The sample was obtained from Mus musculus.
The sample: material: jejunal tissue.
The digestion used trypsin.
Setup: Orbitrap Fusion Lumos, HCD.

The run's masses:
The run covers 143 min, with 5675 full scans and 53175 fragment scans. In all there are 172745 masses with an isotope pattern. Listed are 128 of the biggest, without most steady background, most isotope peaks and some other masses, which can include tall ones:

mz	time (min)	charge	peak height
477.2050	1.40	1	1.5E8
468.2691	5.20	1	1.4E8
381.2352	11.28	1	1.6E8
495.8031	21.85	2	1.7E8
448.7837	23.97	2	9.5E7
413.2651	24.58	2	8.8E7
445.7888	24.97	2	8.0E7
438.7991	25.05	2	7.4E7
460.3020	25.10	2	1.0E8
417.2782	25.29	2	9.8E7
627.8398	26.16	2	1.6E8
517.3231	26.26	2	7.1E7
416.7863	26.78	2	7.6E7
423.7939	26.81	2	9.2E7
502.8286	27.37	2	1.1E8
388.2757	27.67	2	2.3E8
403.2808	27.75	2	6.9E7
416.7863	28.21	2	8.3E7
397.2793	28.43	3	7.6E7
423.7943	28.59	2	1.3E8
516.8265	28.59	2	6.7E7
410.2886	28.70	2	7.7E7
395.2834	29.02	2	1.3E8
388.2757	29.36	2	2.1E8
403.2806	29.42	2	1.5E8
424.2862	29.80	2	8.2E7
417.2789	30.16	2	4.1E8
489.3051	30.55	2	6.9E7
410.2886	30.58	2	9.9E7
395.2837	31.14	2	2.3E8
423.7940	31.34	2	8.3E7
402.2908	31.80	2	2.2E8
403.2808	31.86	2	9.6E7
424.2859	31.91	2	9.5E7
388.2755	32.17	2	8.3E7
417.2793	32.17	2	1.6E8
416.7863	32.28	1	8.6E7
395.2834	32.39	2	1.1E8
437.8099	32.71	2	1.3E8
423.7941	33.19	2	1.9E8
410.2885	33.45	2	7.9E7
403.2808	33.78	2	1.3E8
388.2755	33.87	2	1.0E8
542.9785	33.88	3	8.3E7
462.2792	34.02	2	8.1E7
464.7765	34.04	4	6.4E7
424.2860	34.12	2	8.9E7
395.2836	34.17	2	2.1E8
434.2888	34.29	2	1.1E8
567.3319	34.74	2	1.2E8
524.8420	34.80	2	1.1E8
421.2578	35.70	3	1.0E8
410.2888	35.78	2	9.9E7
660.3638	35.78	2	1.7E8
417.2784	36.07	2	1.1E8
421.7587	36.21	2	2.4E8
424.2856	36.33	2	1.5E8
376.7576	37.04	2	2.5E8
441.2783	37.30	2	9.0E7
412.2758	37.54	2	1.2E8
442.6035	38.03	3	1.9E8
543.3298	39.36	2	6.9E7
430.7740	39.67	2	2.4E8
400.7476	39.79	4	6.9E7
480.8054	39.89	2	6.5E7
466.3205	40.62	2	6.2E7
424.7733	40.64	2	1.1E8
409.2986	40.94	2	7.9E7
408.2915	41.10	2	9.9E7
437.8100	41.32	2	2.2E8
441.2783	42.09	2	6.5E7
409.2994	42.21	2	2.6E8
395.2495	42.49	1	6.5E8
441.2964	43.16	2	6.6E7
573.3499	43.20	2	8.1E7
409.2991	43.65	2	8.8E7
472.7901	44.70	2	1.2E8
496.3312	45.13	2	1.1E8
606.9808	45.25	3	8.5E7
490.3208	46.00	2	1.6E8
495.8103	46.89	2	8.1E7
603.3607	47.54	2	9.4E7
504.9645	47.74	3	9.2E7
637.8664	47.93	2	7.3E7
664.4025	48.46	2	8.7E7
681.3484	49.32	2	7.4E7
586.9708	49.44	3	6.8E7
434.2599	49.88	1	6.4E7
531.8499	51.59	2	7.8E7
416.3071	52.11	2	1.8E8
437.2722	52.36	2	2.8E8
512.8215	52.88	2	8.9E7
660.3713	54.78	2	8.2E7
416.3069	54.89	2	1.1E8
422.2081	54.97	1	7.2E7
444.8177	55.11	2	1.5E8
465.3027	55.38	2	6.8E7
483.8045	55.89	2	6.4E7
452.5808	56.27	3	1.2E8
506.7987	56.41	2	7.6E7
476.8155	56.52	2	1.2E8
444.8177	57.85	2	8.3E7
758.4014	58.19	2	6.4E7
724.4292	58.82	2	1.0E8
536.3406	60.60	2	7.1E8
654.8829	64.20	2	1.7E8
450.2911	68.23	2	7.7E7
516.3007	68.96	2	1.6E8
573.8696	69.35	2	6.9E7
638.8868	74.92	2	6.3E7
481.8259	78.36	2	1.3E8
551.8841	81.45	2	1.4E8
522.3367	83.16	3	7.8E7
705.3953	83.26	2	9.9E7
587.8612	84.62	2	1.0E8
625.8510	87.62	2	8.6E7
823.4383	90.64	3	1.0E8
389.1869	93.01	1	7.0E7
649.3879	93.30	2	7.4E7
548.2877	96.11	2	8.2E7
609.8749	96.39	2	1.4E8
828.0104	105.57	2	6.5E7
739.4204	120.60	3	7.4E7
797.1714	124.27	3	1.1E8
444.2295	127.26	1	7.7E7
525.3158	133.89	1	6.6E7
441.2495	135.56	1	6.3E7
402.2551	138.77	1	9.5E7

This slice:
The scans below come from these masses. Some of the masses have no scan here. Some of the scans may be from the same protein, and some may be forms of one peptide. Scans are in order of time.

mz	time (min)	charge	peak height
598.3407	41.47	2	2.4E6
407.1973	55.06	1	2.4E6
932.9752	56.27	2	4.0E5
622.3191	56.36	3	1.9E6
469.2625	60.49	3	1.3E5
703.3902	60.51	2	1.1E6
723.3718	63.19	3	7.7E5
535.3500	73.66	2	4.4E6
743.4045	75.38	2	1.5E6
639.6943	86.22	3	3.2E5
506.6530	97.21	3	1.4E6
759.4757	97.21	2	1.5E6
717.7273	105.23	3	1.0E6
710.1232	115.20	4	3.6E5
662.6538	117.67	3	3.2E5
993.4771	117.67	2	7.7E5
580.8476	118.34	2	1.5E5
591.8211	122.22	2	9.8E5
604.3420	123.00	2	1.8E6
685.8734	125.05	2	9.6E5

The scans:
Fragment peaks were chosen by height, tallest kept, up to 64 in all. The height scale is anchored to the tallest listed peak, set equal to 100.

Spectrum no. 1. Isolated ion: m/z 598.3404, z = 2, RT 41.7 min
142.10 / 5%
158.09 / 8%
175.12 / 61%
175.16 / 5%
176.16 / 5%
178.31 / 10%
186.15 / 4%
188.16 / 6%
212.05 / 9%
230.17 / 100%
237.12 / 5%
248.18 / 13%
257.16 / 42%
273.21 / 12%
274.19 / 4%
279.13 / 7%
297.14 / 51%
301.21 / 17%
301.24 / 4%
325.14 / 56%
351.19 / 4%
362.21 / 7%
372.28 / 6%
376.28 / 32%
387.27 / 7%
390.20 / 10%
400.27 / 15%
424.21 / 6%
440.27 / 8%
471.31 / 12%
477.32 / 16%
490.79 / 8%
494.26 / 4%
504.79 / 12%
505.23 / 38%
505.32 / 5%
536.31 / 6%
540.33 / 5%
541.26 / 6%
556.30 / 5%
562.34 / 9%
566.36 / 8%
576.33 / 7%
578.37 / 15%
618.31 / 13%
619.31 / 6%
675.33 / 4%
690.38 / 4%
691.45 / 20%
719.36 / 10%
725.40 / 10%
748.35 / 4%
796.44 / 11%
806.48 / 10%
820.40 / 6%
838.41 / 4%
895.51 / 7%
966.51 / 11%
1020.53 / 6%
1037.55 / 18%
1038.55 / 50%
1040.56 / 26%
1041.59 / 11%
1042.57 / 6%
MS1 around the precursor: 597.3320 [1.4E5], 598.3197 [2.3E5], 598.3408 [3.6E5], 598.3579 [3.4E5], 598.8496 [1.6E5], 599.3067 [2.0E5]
Ion assignments: 376.28 is y1 +K[TMT6plex]; 477.32 is y2 +T; 578.37 is y3 +T; 691.45 is y4 +I; 505.23 is b4; 618.31 is b5 +I; 719.36 is b6 +T; 820.40 is b7 +T; 230.17 is tag ion
Candidate peptides:
1. EDLFITTK[TMT6plex] (likely, 80%)
2. EDIFLTTK[TMT6plex] (unlikely, 10%)
The I/L forms fit the peaks equally well.
Protein: Aldo-keto reductase family 1 member C13 (Akr1c13, Q8VC28)

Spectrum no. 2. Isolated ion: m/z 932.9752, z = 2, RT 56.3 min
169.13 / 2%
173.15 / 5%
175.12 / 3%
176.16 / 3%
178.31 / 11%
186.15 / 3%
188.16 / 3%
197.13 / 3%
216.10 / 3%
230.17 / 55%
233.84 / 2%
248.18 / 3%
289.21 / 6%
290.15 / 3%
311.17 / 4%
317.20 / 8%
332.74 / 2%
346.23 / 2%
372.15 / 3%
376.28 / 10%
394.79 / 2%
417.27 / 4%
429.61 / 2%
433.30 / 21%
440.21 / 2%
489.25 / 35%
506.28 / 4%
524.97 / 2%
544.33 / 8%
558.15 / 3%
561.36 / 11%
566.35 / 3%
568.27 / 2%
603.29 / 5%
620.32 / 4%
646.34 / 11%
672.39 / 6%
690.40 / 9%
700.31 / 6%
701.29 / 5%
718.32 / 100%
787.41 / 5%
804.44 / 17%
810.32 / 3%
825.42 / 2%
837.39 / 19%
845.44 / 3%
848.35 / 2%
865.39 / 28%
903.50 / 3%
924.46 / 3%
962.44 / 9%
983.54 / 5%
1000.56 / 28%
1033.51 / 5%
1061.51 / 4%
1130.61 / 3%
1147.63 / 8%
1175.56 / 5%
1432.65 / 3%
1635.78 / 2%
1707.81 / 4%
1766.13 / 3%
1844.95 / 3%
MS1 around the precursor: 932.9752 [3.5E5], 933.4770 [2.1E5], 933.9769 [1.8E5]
Ion assignments: 376.28 is y1 +K[TMT6plex]; 433.30 is y2 +G; 561.36 is y3 +Q; 690.40 is y4 +E; 804.44 is y5 +N; 903.50 is y6 +V; 1000.56 is y7 +P; 1147.63 is y8 +F; 317.20 is b1 +[TMT6plex]-S; 489.25 is b3 +GD; 603.29 is b4 +N; 718.32 is b5 +D; 865.39 is b6 +F; 962.44 is b7 +P; 1061.51 is b8 +V; 1175.56 is b9 +N; 1432.65 is b11 +EQ; 544.33 is y3-NH3; 672.39 is y4-H2O; 787.41 is y5-NH3; 983.54 is y7-NH3; 1130.61 is y8-NH3; 700.31 is b5-H2O; 701.29 is b5-NH3; 848.35 is b6-NH3; 289.21 is a1; 346.23 is a2; 837.39 is a6; 1033.51 is a8; 924.46 is p-NH3(2+); 169.13 is internal-PV-CO; 197.13 is internal-PV; 311.17 is internal-PVN; 372.15 is internal-NEQ; 440.21 is internal-PVNE; 568.27 is internal-PVNEQ; 230.17 is tag ion
Candidate peptides:
1. [TMT6plex]-SGDNDFPVNEQGK[TMT6plex] (confident, 99%)
Protein: Aldo-keto reductase family 1 member C13 (Akr1c13, Q8VC28)

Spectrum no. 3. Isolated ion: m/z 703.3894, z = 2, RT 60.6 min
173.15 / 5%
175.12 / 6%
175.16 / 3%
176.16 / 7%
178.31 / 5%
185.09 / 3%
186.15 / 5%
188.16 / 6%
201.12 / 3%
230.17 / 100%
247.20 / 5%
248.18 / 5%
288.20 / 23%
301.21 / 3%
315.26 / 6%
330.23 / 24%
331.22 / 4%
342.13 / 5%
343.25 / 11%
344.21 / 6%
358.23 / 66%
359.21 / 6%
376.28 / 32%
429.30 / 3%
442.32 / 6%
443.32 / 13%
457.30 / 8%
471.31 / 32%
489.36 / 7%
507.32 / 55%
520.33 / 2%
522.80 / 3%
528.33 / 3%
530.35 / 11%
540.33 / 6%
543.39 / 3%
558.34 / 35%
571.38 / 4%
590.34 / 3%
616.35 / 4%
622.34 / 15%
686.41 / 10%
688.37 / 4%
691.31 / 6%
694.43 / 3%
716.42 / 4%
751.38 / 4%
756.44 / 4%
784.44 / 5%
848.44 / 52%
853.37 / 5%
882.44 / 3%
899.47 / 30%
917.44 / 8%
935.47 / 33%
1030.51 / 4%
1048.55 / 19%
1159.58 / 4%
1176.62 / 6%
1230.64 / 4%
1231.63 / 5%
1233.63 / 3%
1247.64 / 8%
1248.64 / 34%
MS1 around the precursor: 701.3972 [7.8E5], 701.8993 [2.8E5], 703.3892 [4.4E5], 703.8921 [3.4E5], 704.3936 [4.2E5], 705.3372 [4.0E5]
Ion assignments: 376.28 is y1 +K[TMT6plex]; 507.32 is y2 +M; 622.34 is y3 +D; 751.38 is y4 +E; 848.44 is y5 +P; 935.47 is y6 +S; 1048.55 is y7 +L; 358.23 is b1 +[TMT6plex]-Q; 471.31 is b2 +L; 558.34 is b3 +S; 784.44 is b5 +PE; 899.47 is b6 +D; 1030.51 is b7 +M; 540.33 is b3-H2O; 882.44 is b6-NH3; 330.23 is a1; 443.32 is a2; 530.35 is a3; 756.44 is a5; 185.09 is internal-SP; 201.12 is internal-LS; 342.13 is internal-PED; 230.17 is tag ion
Candidate peptides:
1. [TMT6plex]-QLSPEDMK[TMT6plex] (confident, 99%)
Protein: Aldo-keto reductase family 1 member C13 (Akr1c13, Q8VC28)

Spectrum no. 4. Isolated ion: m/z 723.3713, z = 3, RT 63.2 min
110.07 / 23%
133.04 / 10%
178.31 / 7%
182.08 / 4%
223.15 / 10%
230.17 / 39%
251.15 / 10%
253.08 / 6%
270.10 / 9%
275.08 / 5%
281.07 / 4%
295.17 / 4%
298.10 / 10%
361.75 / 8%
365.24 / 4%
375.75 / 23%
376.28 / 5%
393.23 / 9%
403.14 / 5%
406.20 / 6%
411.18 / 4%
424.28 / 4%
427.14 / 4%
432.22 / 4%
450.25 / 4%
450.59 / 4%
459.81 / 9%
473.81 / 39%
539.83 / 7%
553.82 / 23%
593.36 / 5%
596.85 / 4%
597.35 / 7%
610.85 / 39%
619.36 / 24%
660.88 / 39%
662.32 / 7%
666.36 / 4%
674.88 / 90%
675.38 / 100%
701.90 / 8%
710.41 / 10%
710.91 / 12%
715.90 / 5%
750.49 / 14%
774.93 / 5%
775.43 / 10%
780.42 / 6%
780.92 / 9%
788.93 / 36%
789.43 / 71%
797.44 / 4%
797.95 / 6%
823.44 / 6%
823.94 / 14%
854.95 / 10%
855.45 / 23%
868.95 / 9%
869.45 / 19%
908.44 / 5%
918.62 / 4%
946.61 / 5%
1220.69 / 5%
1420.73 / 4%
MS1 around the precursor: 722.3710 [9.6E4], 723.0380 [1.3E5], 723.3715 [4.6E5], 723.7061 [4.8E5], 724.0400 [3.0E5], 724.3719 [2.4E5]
Ion assignments: 182.08 is y1 +Y; 295.17 is y2 +L; 432.22 is y3 +H; 393.23 is b1 +[TMT6plex]-Y; 750.49 is b2 +K[TMT6plex]; 375.75 is b2(2+); 424.28 is b3(2+) +P; 946.61 is b4 +V; 473.81 is b4(2+); 553.82 is b5(2+) +C[Carbamidomethyl]; 1220.69 is b6 +N; 610.85 is b6(2+); 674.88 is b7(2+) +Q; 788.93 is b9(2+) +VE; 868.95 is b10(2+) +C[Carbamidomethyl]; 666.36 is b7-NH3(2+); 715.90 is b8-NH3(2+); 780.42 is b9-NH3(2+); 365.24 is a1; 918.62 is a4; 403.14 is internal-C[Carbamidomethyl]NQ; 411.18 is internal-C[Carbamidomethyl]HL; 427.14 is internal-EC[Carbamidomethyl]H; 110.07 is Imm-H; 133.04 is Imm-C(cam); 230.17 is tag ion; 675.38 is b7(2+) iso1; 780.92 is b9-NH3(2+) iso1
Candidate peptides:
1. [TMT6plex]-YK[TMT6plex]PVC[Carbamidomethyl]NQVEC[Carbamidomethyl]HLY (confident, 99%)
Protein: Aldo-keto reductase family 1 member C13 (Akr1c13, Q8VC28) (or a close relative)

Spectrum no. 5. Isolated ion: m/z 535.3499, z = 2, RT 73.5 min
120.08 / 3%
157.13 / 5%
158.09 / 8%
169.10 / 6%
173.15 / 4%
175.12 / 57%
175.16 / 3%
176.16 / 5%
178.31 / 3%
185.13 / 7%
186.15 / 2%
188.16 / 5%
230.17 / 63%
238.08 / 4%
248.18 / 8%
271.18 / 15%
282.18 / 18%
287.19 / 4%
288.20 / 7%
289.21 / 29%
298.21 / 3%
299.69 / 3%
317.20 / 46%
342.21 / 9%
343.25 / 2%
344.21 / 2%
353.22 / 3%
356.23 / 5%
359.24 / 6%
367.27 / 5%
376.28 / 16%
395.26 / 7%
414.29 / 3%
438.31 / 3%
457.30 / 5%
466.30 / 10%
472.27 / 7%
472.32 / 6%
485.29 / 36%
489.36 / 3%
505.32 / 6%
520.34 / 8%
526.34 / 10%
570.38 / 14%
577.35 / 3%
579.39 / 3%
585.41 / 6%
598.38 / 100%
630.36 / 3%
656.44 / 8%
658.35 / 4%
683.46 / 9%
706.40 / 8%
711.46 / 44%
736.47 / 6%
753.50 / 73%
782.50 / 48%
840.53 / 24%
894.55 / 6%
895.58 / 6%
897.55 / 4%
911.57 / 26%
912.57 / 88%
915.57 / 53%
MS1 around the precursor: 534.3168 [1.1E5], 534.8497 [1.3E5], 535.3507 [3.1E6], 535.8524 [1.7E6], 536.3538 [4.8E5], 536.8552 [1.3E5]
Ion assignments: 175.12 is y1 +R; 288.20 is y2 +L; 359.24 is y3 +A; 472.32 is y4 +I; 585.41 is y5 +L; 656.44 is y6 +A; 753.50 is y7 +P; 317.20 is b1 +[TMT6plex]-S; 485.29 is b3 +PA; 598.38 is b4 +L; 711.46 is b5 +I; 782.50 is b6 +A; 895.58 is b7 +L; 158.09 is y1-NH3; 271.18 is y2-NH3; 342.21 is y3-NH3; 736.47 is y7-NH3; 289.21 is a1; 457.30 is a3; 570.38 is a4; 683.46 is a5; 526.34 is p-H2O(2+); 157.13 is internal-AL-CO; 169.10 is internal-PA; 185.13 is internal-AL; 282.18 is internal-PAL; 298.21 is internal-ALI; 395.26 is internal-PALI; 466.30 is internal-PALIA; 579.39 is internal-PALIAL; 230.17 is tag ion
Candidate peptides:
1. [TMT6plex]-SPALIALR (confident, 99%)
Protein: Aldo-keto reductase family 1 member C13 (Akr1c13, Q8VC28)

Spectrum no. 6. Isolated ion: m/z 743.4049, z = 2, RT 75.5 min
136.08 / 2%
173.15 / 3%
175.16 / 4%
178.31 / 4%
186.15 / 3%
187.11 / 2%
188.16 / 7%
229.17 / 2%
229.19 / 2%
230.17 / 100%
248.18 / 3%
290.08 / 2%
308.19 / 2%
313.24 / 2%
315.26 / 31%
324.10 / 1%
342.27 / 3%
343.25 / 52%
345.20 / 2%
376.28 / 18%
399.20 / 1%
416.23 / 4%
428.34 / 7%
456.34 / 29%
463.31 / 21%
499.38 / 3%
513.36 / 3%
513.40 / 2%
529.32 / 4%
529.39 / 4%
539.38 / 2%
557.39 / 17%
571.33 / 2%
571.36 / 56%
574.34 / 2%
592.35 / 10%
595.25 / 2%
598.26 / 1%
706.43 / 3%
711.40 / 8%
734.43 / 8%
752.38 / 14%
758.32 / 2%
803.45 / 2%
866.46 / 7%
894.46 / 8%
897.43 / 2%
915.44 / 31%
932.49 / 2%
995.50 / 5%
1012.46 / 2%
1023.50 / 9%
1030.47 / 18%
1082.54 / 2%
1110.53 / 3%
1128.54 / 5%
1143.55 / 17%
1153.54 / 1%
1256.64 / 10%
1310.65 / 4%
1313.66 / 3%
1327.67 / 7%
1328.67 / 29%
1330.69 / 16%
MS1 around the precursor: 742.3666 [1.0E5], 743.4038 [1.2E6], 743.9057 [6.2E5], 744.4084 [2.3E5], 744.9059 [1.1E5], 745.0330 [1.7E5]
Ion assignments: 376.28 is y1 +K[TMT6plex]; 463.31 is y2 +S; 592.35 is y3 +E; 752.38 is y4 +C[Carbamidomethyl]; 915.44 is y5 +Y; 1030.47 is y6 +D; 1143.55 is y7 +L; 343.25 is b1 +[TMT6plex]-L; 456.34 is b2 +L; 571.36 is b3 +D; 734.43 is b4 +Y; 894.46 is b5 +C[Carbamidomethyl]; 1023.50 is b6 +E; 1110.53 is b7 +S; 574.34 is y3-H2O; 897.43 is y5-H2O; 1012.46 is y6-H2O; 315.26 is a1; 428.34 is a2; 706.43 is a4; 866.46 is a5; 995.50 is a6; 1082.54 is a7; 290.08 is internal-C[Carbamidomethyl]E; 324.10 is internal-YC[Carbamidomethyl]; 136.08 is Imm-Y; 230.17 is tag ion
Candidate peptides:
1. [TMT6plex]-LLDYC[Carbamidomethyl]ESK[TMT6plex] (confident, 99%)
Protein: Aldo-keto reductase family 1 member C13 (Akr1c13, Q8VC28)

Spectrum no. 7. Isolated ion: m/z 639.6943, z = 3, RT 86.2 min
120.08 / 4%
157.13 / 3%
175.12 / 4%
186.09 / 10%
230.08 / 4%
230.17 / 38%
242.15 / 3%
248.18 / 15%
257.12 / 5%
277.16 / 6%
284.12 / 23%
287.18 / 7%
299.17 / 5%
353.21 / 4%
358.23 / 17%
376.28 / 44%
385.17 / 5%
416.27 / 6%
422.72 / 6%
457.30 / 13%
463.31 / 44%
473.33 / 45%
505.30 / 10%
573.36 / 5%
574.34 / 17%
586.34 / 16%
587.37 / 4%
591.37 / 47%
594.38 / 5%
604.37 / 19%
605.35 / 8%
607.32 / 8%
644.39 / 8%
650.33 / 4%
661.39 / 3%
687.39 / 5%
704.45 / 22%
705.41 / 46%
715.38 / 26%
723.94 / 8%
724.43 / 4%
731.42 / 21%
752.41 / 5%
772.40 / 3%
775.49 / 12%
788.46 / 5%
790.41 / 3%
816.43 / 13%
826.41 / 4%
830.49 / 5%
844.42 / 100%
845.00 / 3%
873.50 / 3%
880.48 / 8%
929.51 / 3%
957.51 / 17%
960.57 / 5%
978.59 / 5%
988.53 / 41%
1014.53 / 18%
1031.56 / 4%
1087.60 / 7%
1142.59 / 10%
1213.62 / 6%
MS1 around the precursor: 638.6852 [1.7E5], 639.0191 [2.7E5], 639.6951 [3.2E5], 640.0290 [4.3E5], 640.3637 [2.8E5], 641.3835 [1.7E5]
Ion assignments: 376.28 is y1 +K[TMT6plex]; 463.31 is y2 +S; 591.37 is y3 +Q; 704.45 is y4 +I; 775.49 is y5 +A; 960.57 is y7 +GQ; 358.23 is b1 +[TMT6plex]-Q; 457.30 is b2 +V; 586.34 is b3 +E; 715.38 is b4 +E; 844.42 is b5 +E; 957.51 is b6 +I; 1014.53 is b7 +G; 1142.59 is b8 +Q; 1213.62 is b9 +A; 573.36 is y3-H2O; 574.34 is y3-NH3; 287.18 is y3-H2O(2+); 826.41 is b5-H2O; 816.43 is a5; 929.51 is a6; 186.09 is internal-GQ; 242.15 is internal-IQ; 257.12 is internal-GQA; 299.17 is internal-IGQ; 230.17 is tag ion
Candidate peptides:
1. [TMT6plex]-QVEEEIGQAIQSK[TMT6plex] (confident, 99%)
Protein: Aldo-keto reductase family 1 member C13 (Akr1c13, Q8VC28)

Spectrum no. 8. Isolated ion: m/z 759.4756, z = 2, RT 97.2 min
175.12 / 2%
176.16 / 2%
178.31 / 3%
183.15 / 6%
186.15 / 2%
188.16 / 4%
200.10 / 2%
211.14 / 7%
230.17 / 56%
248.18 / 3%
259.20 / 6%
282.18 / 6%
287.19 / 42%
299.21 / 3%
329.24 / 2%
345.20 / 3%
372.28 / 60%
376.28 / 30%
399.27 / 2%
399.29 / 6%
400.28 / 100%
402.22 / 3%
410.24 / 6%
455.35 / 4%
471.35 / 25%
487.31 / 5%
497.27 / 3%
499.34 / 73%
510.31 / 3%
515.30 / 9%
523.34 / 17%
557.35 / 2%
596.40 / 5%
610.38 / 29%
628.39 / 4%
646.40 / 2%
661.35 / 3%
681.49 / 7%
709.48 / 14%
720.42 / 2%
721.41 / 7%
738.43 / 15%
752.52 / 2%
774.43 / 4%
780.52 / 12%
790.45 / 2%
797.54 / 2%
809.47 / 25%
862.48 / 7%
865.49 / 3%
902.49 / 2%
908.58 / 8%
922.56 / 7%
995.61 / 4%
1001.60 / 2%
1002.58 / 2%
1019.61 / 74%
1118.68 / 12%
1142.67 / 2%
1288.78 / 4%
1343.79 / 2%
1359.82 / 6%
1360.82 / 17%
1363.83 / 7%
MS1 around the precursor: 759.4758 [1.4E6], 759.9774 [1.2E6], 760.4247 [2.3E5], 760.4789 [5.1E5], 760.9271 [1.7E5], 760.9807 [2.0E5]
Ion assignments: 376.28 is y1 +K[TMT6plex]; 523.34 is y2 +F; 610.38 is y3 +S; 738.43 is y4 +Q; 809.47 is y5 +A; 922.56 is y6 +L; 1019.61 is y7 +P; 510.31 is y7(2+); 1118.68 is y8 +V; 287.19 is b1 +[TMT6plex]-G; 400.28 is b2 +I; 499.34 is b3 +V; 596.40 is b4 +P; 709.48 is b5 +L; 780.52 is b6 +A; 908.58 is b7 +Q; 995.61 is b8 +S; 1142.67 is b9 +F; 720.42 is y4-H2O; 721.41 is y4-NH3; 1001.60 is y7-H2O; 1002.58 is y7-NH3; 259.20 is a1; 372.28 is a2; 471.35 is a3; 681.49 is a5; 752.52 is a6; 183.15 is internal-PL-CO; 200.10 is internal-AQ; 211.14 is internal-PL; 282.18 is internal-PLA; 410.24 is internal-PLAQ; 497.27 is internal-PLAQS; 230.17 is tag ion
Candidate peptides:
1. [TMT6plex]-GIVPLAQSFK[TMT6plex] (confident, 99%)
Protein: Aldo-keto reductase family 1 member C13 (Akr1c13, Q8VC28)

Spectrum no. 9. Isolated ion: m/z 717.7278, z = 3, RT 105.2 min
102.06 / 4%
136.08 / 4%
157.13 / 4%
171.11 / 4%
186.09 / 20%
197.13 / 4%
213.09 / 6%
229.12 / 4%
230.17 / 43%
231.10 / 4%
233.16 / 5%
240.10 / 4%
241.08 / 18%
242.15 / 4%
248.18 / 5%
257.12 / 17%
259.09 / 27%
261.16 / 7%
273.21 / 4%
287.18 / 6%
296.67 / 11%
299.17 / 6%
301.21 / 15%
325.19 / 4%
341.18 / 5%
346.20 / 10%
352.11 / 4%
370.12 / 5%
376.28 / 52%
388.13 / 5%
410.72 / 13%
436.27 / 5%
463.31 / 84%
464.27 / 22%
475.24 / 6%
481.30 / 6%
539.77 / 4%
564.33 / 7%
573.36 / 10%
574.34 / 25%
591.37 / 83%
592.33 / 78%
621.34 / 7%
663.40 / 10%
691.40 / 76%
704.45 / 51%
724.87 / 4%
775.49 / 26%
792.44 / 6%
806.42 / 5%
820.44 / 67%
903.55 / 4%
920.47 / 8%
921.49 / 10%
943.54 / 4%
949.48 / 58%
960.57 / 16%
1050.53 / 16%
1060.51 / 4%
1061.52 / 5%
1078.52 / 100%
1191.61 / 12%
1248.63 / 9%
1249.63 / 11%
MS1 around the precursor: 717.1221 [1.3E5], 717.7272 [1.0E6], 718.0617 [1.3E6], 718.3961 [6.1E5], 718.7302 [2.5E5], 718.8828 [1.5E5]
Relative to scan 7, the neutral mass is about 234.10 Da heavier. Shared peaks include that scan's y1, y2, y3, y4, y5 and y7. Moved by the same mass: that scan's b1 to 592.33 (b3 here), b2 to 691.40 (b4 here), b3 to 820.44 (b5 here), b4 to 949.48 (b6 here), b5 to 1078.52 (b7 here).
Ion assignments: 376.28 is y1 +K[TMT6plex]; 463.31 is y2 +S; 591.37 is y3 +Q; 704.45 is y4 +I; 775.49 is y5 +A; 903.55 is y6 +Q; 960.57 is y7 +G; 301.21 is b1 +[TMT6plex]-A; 464.27 is b2 +Y; 592.33 is b3 +Q; 691.40 is b4 +V; 820.44 is b5 +E; 949.48 is b6 +E; 1078.52 is b7 +E; 1191.61 is b8 +I; 1248.63 is b9 +G; 573.36 is y3-H2O; 574.34 is y3-NH3; 287.18 is y3-H2O(2+); 943.54 is y7-NH3; 1060.51 is b7-H2O; 273.21 is a1; 436.27 is a2; 564.33 is a3; 663.40 is a4; 792.44 is a5; 921.49 is a6; 1050.53 is a7; 171.11 is internal-IG; 186.09 is internal-GQ; 229.12 is internal-VE; 231.10 is internal-EE-CO; 241.08 is internal-EE-H2O; 242.15 is internal-IQ; 257.12 is internal-GQA; 259.09 is internal-EE; 299.17 is internal-IGQ; 370.12 is internal-EEE-H2O; 388.13 is internal-EEE; 102.06 is Imm-E; 136.08 is Imm-Y; 230.17 is tag ion; 1249.63 is b9 iso1
Candidate peptides:
1. [TMT6plex]-AYQVEEEIGQAIQSK[TMT6plex] (confident, 99%)
Protein: Aldo-keto reductase family 1 member C13 (Akr1c13, Q8VC28)

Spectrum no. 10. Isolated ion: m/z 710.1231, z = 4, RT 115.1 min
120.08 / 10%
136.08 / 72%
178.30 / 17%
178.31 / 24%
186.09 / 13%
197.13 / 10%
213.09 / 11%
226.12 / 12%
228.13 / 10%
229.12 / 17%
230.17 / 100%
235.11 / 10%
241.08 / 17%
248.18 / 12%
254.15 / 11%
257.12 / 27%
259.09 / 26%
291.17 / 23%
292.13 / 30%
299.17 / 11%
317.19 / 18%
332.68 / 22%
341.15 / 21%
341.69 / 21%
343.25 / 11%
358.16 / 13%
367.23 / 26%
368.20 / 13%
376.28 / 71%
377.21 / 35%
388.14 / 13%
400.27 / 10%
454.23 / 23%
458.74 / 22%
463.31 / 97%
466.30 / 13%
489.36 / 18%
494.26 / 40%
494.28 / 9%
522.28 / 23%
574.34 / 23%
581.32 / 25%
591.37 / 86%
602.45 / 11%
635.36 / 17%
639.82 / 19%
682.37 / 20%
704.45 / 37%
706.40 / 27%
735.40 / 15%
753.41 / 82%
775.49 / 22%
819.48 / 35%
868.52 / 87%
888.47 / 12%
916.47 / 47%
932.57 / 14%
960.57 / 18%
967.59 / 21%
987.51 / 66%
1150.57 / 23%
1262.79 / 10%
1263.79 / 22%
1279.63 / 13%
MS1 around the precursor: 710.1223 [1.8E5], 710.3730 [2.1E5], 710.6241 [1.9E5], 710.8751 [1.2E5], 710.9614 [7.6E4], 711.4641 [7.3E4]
Relative to scan 9, this peptide measures about 686.30 Da heavier. Shared peaks include that scan's y1, y2, y3, y4, y5 and y7. Moved by the same mass: scan 9's b1 to 987.51 (b7 here), b2 to 1150.57 (b8 here).
Ion assignments: 376.28 is y1 +K[TMT6plex]; 463.31 is y2 +S; 591.37 is y3 +Q; 704.45 is y4 +I; 775.49 is y5 +A; 960.57 is y7 +GQ; 367.23 is b1 +[TMT6plex]-H; 466.30 is b2 +V; 581.32 is b3 +D; 291.17 is b3(2+); 682.37 is b4 +T; 341.69 is b4(2+); 753.41 is b5 +A; 377.21 is b5(2+); 916.47 is b6 +Y; 458.74 is b6(2+); 987.51 is b7 +A; 494.26 is b7(2+); 1150.57 is b8 +Y; 639.82 is b9(2+) +Q; 574.34 is y3-NH3; 332.68 is b4-H2O(2+); 735.40 is b5-H2O; 368.20 is b5-H2O(2+); 888.47 is a6; 186.09 is internal-GQ; 228.13 is internal-QV; 229.12 is internal-VE; 235.11 is internal-AY; 241.08 is internal-EE-H2O; 257.12 is internal-GQA; 259.09 is internal-EE; 292.13 is internal-YQ; 299.17 is internal-IGQ; 358.16 is internal-VEE; 388.14 is internal-EEE; 136.08 is Imm-Y; 230.17 is tag ion
Candidate peptides:
1. [TMT6plex]-HVDTAYAYQVEEEIGQAIQSK[TMT6plex] (confident, 99%)
Protein: Aldo-keto reductase family 1 member C13 (Akr1c13, Q8VC28)

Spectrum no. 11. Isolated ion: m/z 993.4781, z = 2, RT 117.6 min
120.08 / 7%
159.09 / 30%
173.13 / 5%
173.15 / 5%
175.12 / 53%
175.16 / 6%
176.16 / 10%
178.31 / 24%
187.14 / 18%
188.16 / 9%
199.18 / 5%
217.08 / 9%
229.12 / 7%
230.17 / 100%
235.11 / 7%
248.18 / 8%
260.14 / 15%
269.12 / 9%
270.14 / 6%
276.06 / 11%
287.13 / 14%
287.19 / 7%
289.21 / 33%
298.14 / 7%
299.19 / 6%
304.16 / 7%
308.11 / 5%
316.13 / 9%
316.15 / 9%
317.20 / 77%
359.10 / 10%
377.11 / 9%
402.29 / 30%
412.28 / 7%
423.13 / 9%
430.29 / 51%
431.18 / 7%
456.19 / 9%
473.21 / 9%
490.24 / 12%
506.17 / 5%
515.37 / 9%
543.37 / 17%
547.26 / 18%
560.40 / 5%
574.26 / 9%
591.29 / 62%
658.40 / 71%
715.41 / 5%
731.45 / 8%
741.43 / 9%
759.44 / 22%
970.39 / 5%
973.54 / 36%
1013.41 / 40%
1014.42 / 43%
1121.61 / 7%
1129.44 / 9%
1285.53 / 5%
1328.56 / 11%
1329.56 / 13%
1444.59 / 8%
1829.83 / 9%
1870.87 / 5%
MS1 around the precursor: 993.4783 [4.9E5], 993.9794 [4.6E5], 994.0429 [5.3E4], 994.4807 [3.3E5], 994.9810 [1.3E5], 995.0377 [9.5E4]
Ion assignments: 175.12 is y1 +R; 304.16 is y2 +E; 490.24 is y3 +W; 591.29 is y4 +T; 1013.41 is y7 +FC[Carbamidomethyl]D; 1328.56 is y10 +TVD; 317.20 is b1 +[TMT6plex]-S; 430.29 is b2 +L; 543.37 is b3 +L; 658.40 is b4 +D; 759.44 is b5 +T; 973.54 is b7 +VD; 287.13 is y2-NH3; 473.21 is y3-NH3; 574.26 is y4-NH3; 412.28 is b2-H2O; 741.43 is b5-H2O; 289.21 is a1; 402.29 is a2; 515.37 is a3; 731.45 is a5; 217.08 is internal-DT; 229.12 is internal-LD; 276.06 is internal-C[Carbamidomethyl]D; 298.14 is internal-DTV-H2O; 308.11 is internal-FC[Carbamidomethyl]; 316.13 is internal-WE; 316.15 is internal-DTV; 359.10 is internal-C[Carbamidomethyl]DT-H2O; 377.11 is internal-C[Carbamidomethyl]DT; 423.13 is internal-DFC[Carbamidomethyl]; 431.18 is internal-DTVD; 120.08 is Imm-F; 159.09 is Imm-W; 230.17 is tag ion; 1014.42 is y7 iso1; 1329.56 is y10 iso1
Candidate peptides:
1. [TMT6plex]-SLLDTVDFC[Carbamidomethyl]DTWER (confident, 99%)
Protein: Aldo-keto reductase family 1 member C13 (Akr1c13, Q8VC28)

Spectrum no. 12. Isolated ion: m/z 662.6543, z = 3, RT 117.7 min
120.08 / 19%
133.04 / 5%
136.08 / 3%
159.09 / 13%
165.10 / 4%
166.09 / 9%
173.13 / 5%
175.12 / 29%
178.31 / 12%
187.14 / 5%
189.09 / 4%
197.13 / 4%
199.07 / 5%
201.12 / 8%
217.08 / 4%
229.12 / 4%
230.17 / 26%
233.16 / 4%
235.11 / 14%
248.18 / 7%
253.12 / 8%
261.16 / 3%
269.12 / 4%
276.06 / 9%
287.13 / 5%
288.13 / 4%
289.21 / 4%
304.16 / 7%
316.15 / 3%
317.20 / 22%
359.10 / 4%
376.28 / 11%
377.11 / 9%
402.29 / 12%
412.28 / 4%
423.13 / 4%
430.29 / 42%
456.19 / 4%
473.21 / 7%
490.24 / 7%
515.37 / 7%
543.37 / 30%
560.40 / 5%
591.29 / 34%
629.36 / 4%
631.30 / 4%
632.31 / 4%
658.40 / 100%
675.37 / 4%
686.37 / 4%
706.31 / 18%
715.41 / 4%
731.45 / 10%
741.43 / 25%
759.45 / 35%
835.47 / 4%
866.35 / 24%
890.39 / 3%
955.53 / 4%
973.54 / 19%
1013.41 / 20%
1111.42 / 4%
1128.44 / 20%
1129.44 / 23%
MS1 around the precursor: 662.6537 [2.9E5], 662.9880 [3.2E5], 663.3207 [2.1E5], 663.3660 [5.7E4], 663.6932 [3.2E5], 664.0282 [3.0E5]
The same neutral mass as scan 11, at another charge and at about the same time. Shared peaks include that scan's b4, b5, b7, y1, y2, y3, y4 and y7.
Ion assignments: 175.12 is y1 +R; 304.16 is y2 +E; 490.24 is y3 +W; 591.29 is y4 +T; 706.31 is y5 +D; 866.35 is y6 +C[Carbamidomethyl]; 1013.41 is y7 +F; 1128.44 is y8 +D; 317.20 is b1 +[TMT6plex]-S; 430.29 is b2 +L; 543.37 is b3 +L; 658.40 is b4 +D; 759.45 is b5 +T; 973.54 is b7 +VD; 287.13 is y2-NH3; 473.21 is y3-NH3; 412.28 is b2-H2O; 741.43 is b5-H2O; 955.53 is b7-H2O; 289.21 is a1; 402.29 is a2; 515.37 is a3; 731.45 is a5; 173.13 is internal-TV-CO; 189.09 is internal-DT-CO; 199.07 is internal-DT-H2O; 201.12 is internal-TV; 217.08 is internal-DT; 229.12 is internal-LD; 276.06 is internal-C[Carbamidomethyl]D; 288.13 is internal-TW; 316.15 is internal-DTV; 359.10 is internal-C[Carbamidomethyl]DT-H2O; 377.11 is internal-C[Carbamidomethyl]DT; 423.13 is internal-DFC[Carbamidomethyl]; 120.08 is Imm-F; 133.04 is Imm-C(cam); 159.09 is Imm-W; 230.17 is tag ion; 1129.44 is y8 iso1
Candidate peptides:
1. [TMT6plex]-SLLDTVDFC[Carbamidomethyl]DTWER (confident, 99%)
Protein: Aldo-keto reductase family 1 member C13 (Akr1c13, Q8VC28)

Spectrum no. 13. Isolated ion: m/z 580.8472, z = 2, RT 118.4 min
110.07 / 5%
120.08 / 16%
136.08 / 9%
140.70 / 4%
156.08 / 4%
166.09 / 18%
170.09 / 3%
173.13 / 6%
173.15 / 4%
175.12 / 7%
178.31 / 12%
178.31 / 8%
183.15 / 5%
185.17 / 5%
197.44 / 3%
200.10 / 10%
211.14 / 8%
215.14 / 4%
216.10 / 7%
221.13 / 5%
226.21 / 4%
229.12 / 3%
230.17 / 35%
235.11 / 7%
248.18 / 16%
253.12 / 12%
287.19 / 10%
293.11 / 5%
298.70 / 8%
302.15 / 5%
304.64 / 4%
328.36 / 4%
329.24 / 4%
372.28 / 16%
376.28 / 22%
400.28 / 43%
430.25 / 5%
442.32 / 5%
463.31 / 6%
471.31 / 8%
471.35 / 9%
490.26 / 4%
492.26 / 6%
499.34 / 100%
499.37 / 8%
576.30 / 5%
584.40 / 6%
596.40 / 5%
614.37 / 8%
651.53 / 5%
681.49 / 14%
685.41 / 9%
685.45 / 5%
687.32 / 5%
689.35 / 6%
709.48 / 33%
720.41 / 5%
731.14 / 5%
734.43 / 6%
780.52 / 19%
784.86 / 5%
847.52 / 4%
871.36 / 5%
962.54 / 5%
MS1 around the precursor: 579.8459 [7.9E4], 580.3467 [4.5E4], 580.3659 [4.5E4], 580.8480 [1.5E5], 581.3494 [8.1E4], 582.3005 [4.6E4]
Compared with scan 8, the neutral mass is about 357.26 Da lighter. Recurring here: that scan's b1, b2, b3, b4, b5 and b6. Shifted by that mass: that scan's y2 to 166.09 (y1 here), y3 to 253.12 (y2 here).
Ion assignments: 166.09 is y1 +F; 253.12 is y2 +S; 287.19 is b1 +[TMT6plex]-G; 400.28 is b2 +I; 499.34 is b3 +V; 596.40 is b4 +P; 709.48 is b5 +L; 780.52 is b6 +A; 235.11 is y2-H2O; 372.28 is a2; 471.35 is a3; 681.49 is a5; 183.15 is internal-PL-CO; 200.10 is internal-AQ; 211.14 is internal-PL; 216.10 is internal-QS; 120.08 is Imm-F; 230.17 is tag ion
Candidate peptides:
1. [TMT6plex]-GIVPLAQSF (confident, 99%)
Protein: Aldo-keto reductase family 1 member C13 (Akr1c13, Q8VC28)

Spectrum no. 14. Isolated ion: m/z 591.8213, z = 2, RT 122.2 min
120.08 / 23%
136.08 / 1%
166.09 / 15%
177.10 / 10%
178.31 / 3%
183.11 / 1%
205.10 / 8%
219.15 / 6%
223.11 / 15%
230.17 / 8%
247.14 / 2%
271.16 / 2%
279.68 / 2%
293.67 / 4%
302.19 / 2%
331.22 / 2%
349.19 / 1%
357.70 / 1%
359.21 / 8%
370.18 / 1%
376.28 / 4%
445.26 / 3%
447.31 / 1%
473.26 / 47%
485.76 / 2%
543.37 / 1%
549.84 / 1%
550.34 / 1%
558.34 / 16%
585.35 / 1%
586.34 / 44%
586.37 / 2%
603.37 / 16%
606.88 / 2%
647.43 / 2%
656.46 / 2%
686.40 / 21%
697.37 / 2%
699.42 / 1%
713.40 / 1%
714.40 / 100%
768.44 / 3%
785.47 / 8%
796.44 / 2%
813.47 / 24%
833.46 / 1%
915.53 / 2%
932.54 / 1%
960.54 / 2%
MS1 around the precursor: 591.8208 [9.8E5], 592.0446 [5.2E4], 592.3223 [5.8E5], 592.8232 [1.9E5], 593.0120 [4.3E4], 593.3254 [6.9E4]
Ion assignments: 166.09 is y1 +F; 223.11 is y2 +G; 370.18 is y3 +F; 359.21 is b1 +[TMT6plex]-E; 473.26 is b2 +N; 586.34 is b3 +L; 714.40 is b4 +Q; 813.47 is b5 +V; 960.54 is b6 +F; 205.10 is y2-H2O; 697.37 is b4-NH3; 796.44 is b5-NH3; 331.22 is a1; 445.26 is a2; 558.34 is a3; 686.40 is a4; 785.47 is a5; 932.54 is a6; 219.15 is internal-VF-CO; 247.14 is internal-VF; 120.08 is Imm-F; 230.17 is tag ion
Candidate peptides:
1. [TMT6plex]-ENLQVFGF (confident, 99%)
Protein: Aldo-keto reductase family 1 member C13 (Akr1c13, Q8VC28)

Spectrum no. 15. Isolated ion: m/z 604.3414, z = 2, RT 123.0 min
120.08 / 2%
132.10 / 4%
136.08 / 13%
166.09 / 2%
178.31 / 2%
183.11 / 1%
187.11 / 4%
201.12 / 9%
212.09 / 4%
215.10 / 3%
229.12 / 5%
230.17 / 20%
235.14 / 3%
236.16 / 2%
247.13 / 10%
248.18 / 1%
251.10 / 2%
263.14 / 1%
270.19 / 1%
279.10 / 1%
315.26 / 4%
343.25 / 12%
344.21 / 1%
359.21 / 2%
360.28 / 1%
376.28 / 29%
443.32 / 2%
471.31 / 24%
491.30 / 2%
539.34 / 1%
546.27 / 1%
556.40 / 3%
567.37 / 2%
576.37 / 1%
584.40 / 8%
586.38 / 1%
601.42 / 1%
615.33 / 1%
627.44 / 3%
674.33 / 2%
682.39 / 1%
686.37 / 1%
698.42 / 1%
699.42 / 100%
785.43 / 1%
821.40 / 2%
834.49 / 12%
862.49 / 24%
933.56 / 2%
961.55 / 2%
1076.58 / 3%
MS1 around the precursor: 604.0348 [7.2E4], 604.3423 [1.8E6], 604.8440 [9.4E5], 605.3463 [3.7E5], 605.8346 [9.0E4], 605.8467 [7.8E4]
Ion assignments: 132.10 is y1 +L; 247.13 is y2 +D; 343.25 is b1 +[TMT6plex]-L; 471.31 is b2 +Q; 584.40 is b3 +L; 699.42 is b4 +D; 862.49 is b5 +Y; 961.55 is b6 +V; 1076.58 is b7 +D; 229.12 is y2-H2O; 567.37 is b3-NH3; 682.39 is b4-NH3; 315.26 is a1; 443.32 is a2; 556.40 is a3; 834.49 is a5; 933.56 is a6; 187.11 is internal-VD-CO; 215.10 is internal-VD; 235.14 is internal-YV-CO; 251.10 is internal-DY-CO; 263.14 is internal-YV; 279.10 is internal-DY; 136.08 is Imm-Y; 230.17 is tag ion
Candidate peptides:
1. [TMT6plex]-LQLDYVDL (confident, 99%)
Protein: Aldo-keto reductase family 1 member C13 (Akr1c13, Q8VC28) (or a close relative)

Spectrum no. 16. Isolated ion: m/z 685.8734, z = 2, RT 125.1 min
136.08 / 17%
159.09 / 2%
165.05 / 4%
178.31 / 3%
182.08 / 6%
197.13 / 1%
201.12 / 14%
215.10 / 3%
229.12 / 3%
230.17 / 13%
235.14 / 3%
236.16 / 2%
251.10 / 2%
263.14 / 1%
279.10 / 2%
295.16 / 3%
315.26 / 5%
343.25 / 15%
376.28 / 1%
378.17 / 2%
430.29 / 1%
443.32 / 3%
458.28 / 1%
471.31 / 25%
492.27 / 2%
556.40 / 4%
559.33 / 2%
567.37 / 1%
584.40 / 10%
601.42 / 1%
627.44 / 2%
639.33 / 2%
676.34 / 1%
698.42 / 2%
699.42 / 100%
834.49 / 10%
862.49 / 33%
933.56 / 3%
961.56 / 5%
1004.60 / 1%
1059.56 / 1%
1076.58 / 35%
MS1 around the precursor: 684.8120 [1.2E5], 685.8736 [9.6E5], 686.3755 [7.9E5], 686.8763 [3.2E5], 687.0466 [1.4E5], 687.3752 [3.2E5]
Against scan 15, this peptide measures about 163.06 Da heavier. The peaks in common include that scan's b1, b2, b3, b4, b5, b6 and b7. Shifted by that mass: scan 15's y1 to 295.16 (y2 here).
Ion assignments: 182.08 is y1 +Y; 295.16 is y2 +L; 343.25 is b1 +[TMT6plex]-L; 471.31 is b2 +Q; 584.40 is b3 +L; 699.42 is b4 +D; 862.49 is b5 +Y; 961.56 is b6 +V; 1076.58 is b7 +D; 567.37 is b3-NH3; 1059.56 is b7-NH3; 315.26 is a1; 443.32 is a2; 556.40 is a3; 834.49 is a5; 933.56 is a6; 201.12 is internal-LD-CO; 215.10 is internal-VD; 229.12 is internal-LD; 235.14 is internal-YV-CO; 251.10 is internal-DY-CO; 263.14 is internal-YV; 279.10 is internal-DY; 378.17 is internal-DYV; 136.08 is Imm-Y; 230.17 is tag ion
Candidate peptides:
1. [TMT6plex]-LQLDYVDLY (confident, 99%)
Protein: Aldo-keto reductase family 1 member C13 (Akr1c13, Q8VC28) (or a close relative)

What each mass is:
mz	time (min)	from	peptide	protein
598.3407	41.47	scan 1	EDLFITTK[TMT6plex] (I or L uncertain)	Akr1c13
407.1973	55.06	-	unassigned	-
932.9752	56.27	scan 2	[TMT6plex]-SGDNDFPVNEQGK[TMT6plex]	Akr1c13
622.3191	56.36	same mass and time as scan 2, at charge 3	[TMT6plex]-SGDNDFPVNEQGK[TMT6plex]	Akr1c13
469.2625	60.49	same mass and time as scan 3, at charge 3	[TMT6plex]-QLSPEDMK[TMT6plex]	Akr1c13
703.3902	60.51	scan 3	[TMT6plex]-QLSPEDMK[TMT6plex]	Akr1c13
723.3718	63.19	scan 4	[TMT6plex]-YK[TMT6plex]PVC[Carbamidomethyl]NQVEC[Carbamidomethyl]HLY	Akr1c13 (or a close relative)
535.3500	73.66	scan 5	[TMT6plex]-SPALIALR	Akr1c13
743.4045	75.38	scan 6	[TMT6plex]-LLDYC[Carbamidomethyl]ESK[TMT6plex]	Akr1c13
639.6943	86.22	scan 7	[TMT6plex]-QVEEEIGQAIQSK[TMT6plex]	Akr1c13
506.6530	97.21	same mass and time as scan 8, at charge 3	[TMT6plex]-GIVPLAQSFK[TMT6plex]	Akr1c13
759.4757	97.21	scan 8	[TMT6plex]-GIVPLAQSFK[TMT6plex]	Akr1c13
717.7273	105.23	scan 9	[TMT6plex]-AYQVEEEIGQAIQSK[TMT6plex]	Akr1c13
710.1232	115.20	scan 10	[TMT6plex]-HVDTAYAYQVEEEIGQAIQSK[TMT6plex]	Akr1c13
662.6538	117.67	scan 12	[TMT6plex]-SLLDTVDFC[Carbamidomethyl]DTWER	Akr1c13
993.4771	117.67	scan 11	[TMT6plex]-SLLDTVDFC[Carbamidomethyl]DTWER	Akr1c13
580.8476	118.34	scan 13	[TMT6plex]-GIVPLAQSF	Akr1c13
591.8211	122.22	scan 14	[TMT6plex]-ENLQVFGF	Akr1c13
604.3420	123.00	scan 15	[TMT6plex]-LQLDYVDL	Akr1c13 (or a close relative)
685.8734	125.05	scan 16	[TMT6plex]-LQLDYVDLY	Akr1c13 (or a close relative)

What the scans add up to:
- Scans 1, 2, 3, 4, 5, 6, 7, 8, 9, 10, 11, 12, 13, 14, 15 and 16: 15 peptides of Aldo-keto reductase family 1 member C13 (Akr1c13, Q8VC28). These scans cover residues 48-68, 77-84, 106-114, 124-150, 184-196, 202-209, 251-258, 264-273 and 279-294 of its 323 residues. 3 of the peptides could also come from a close relative.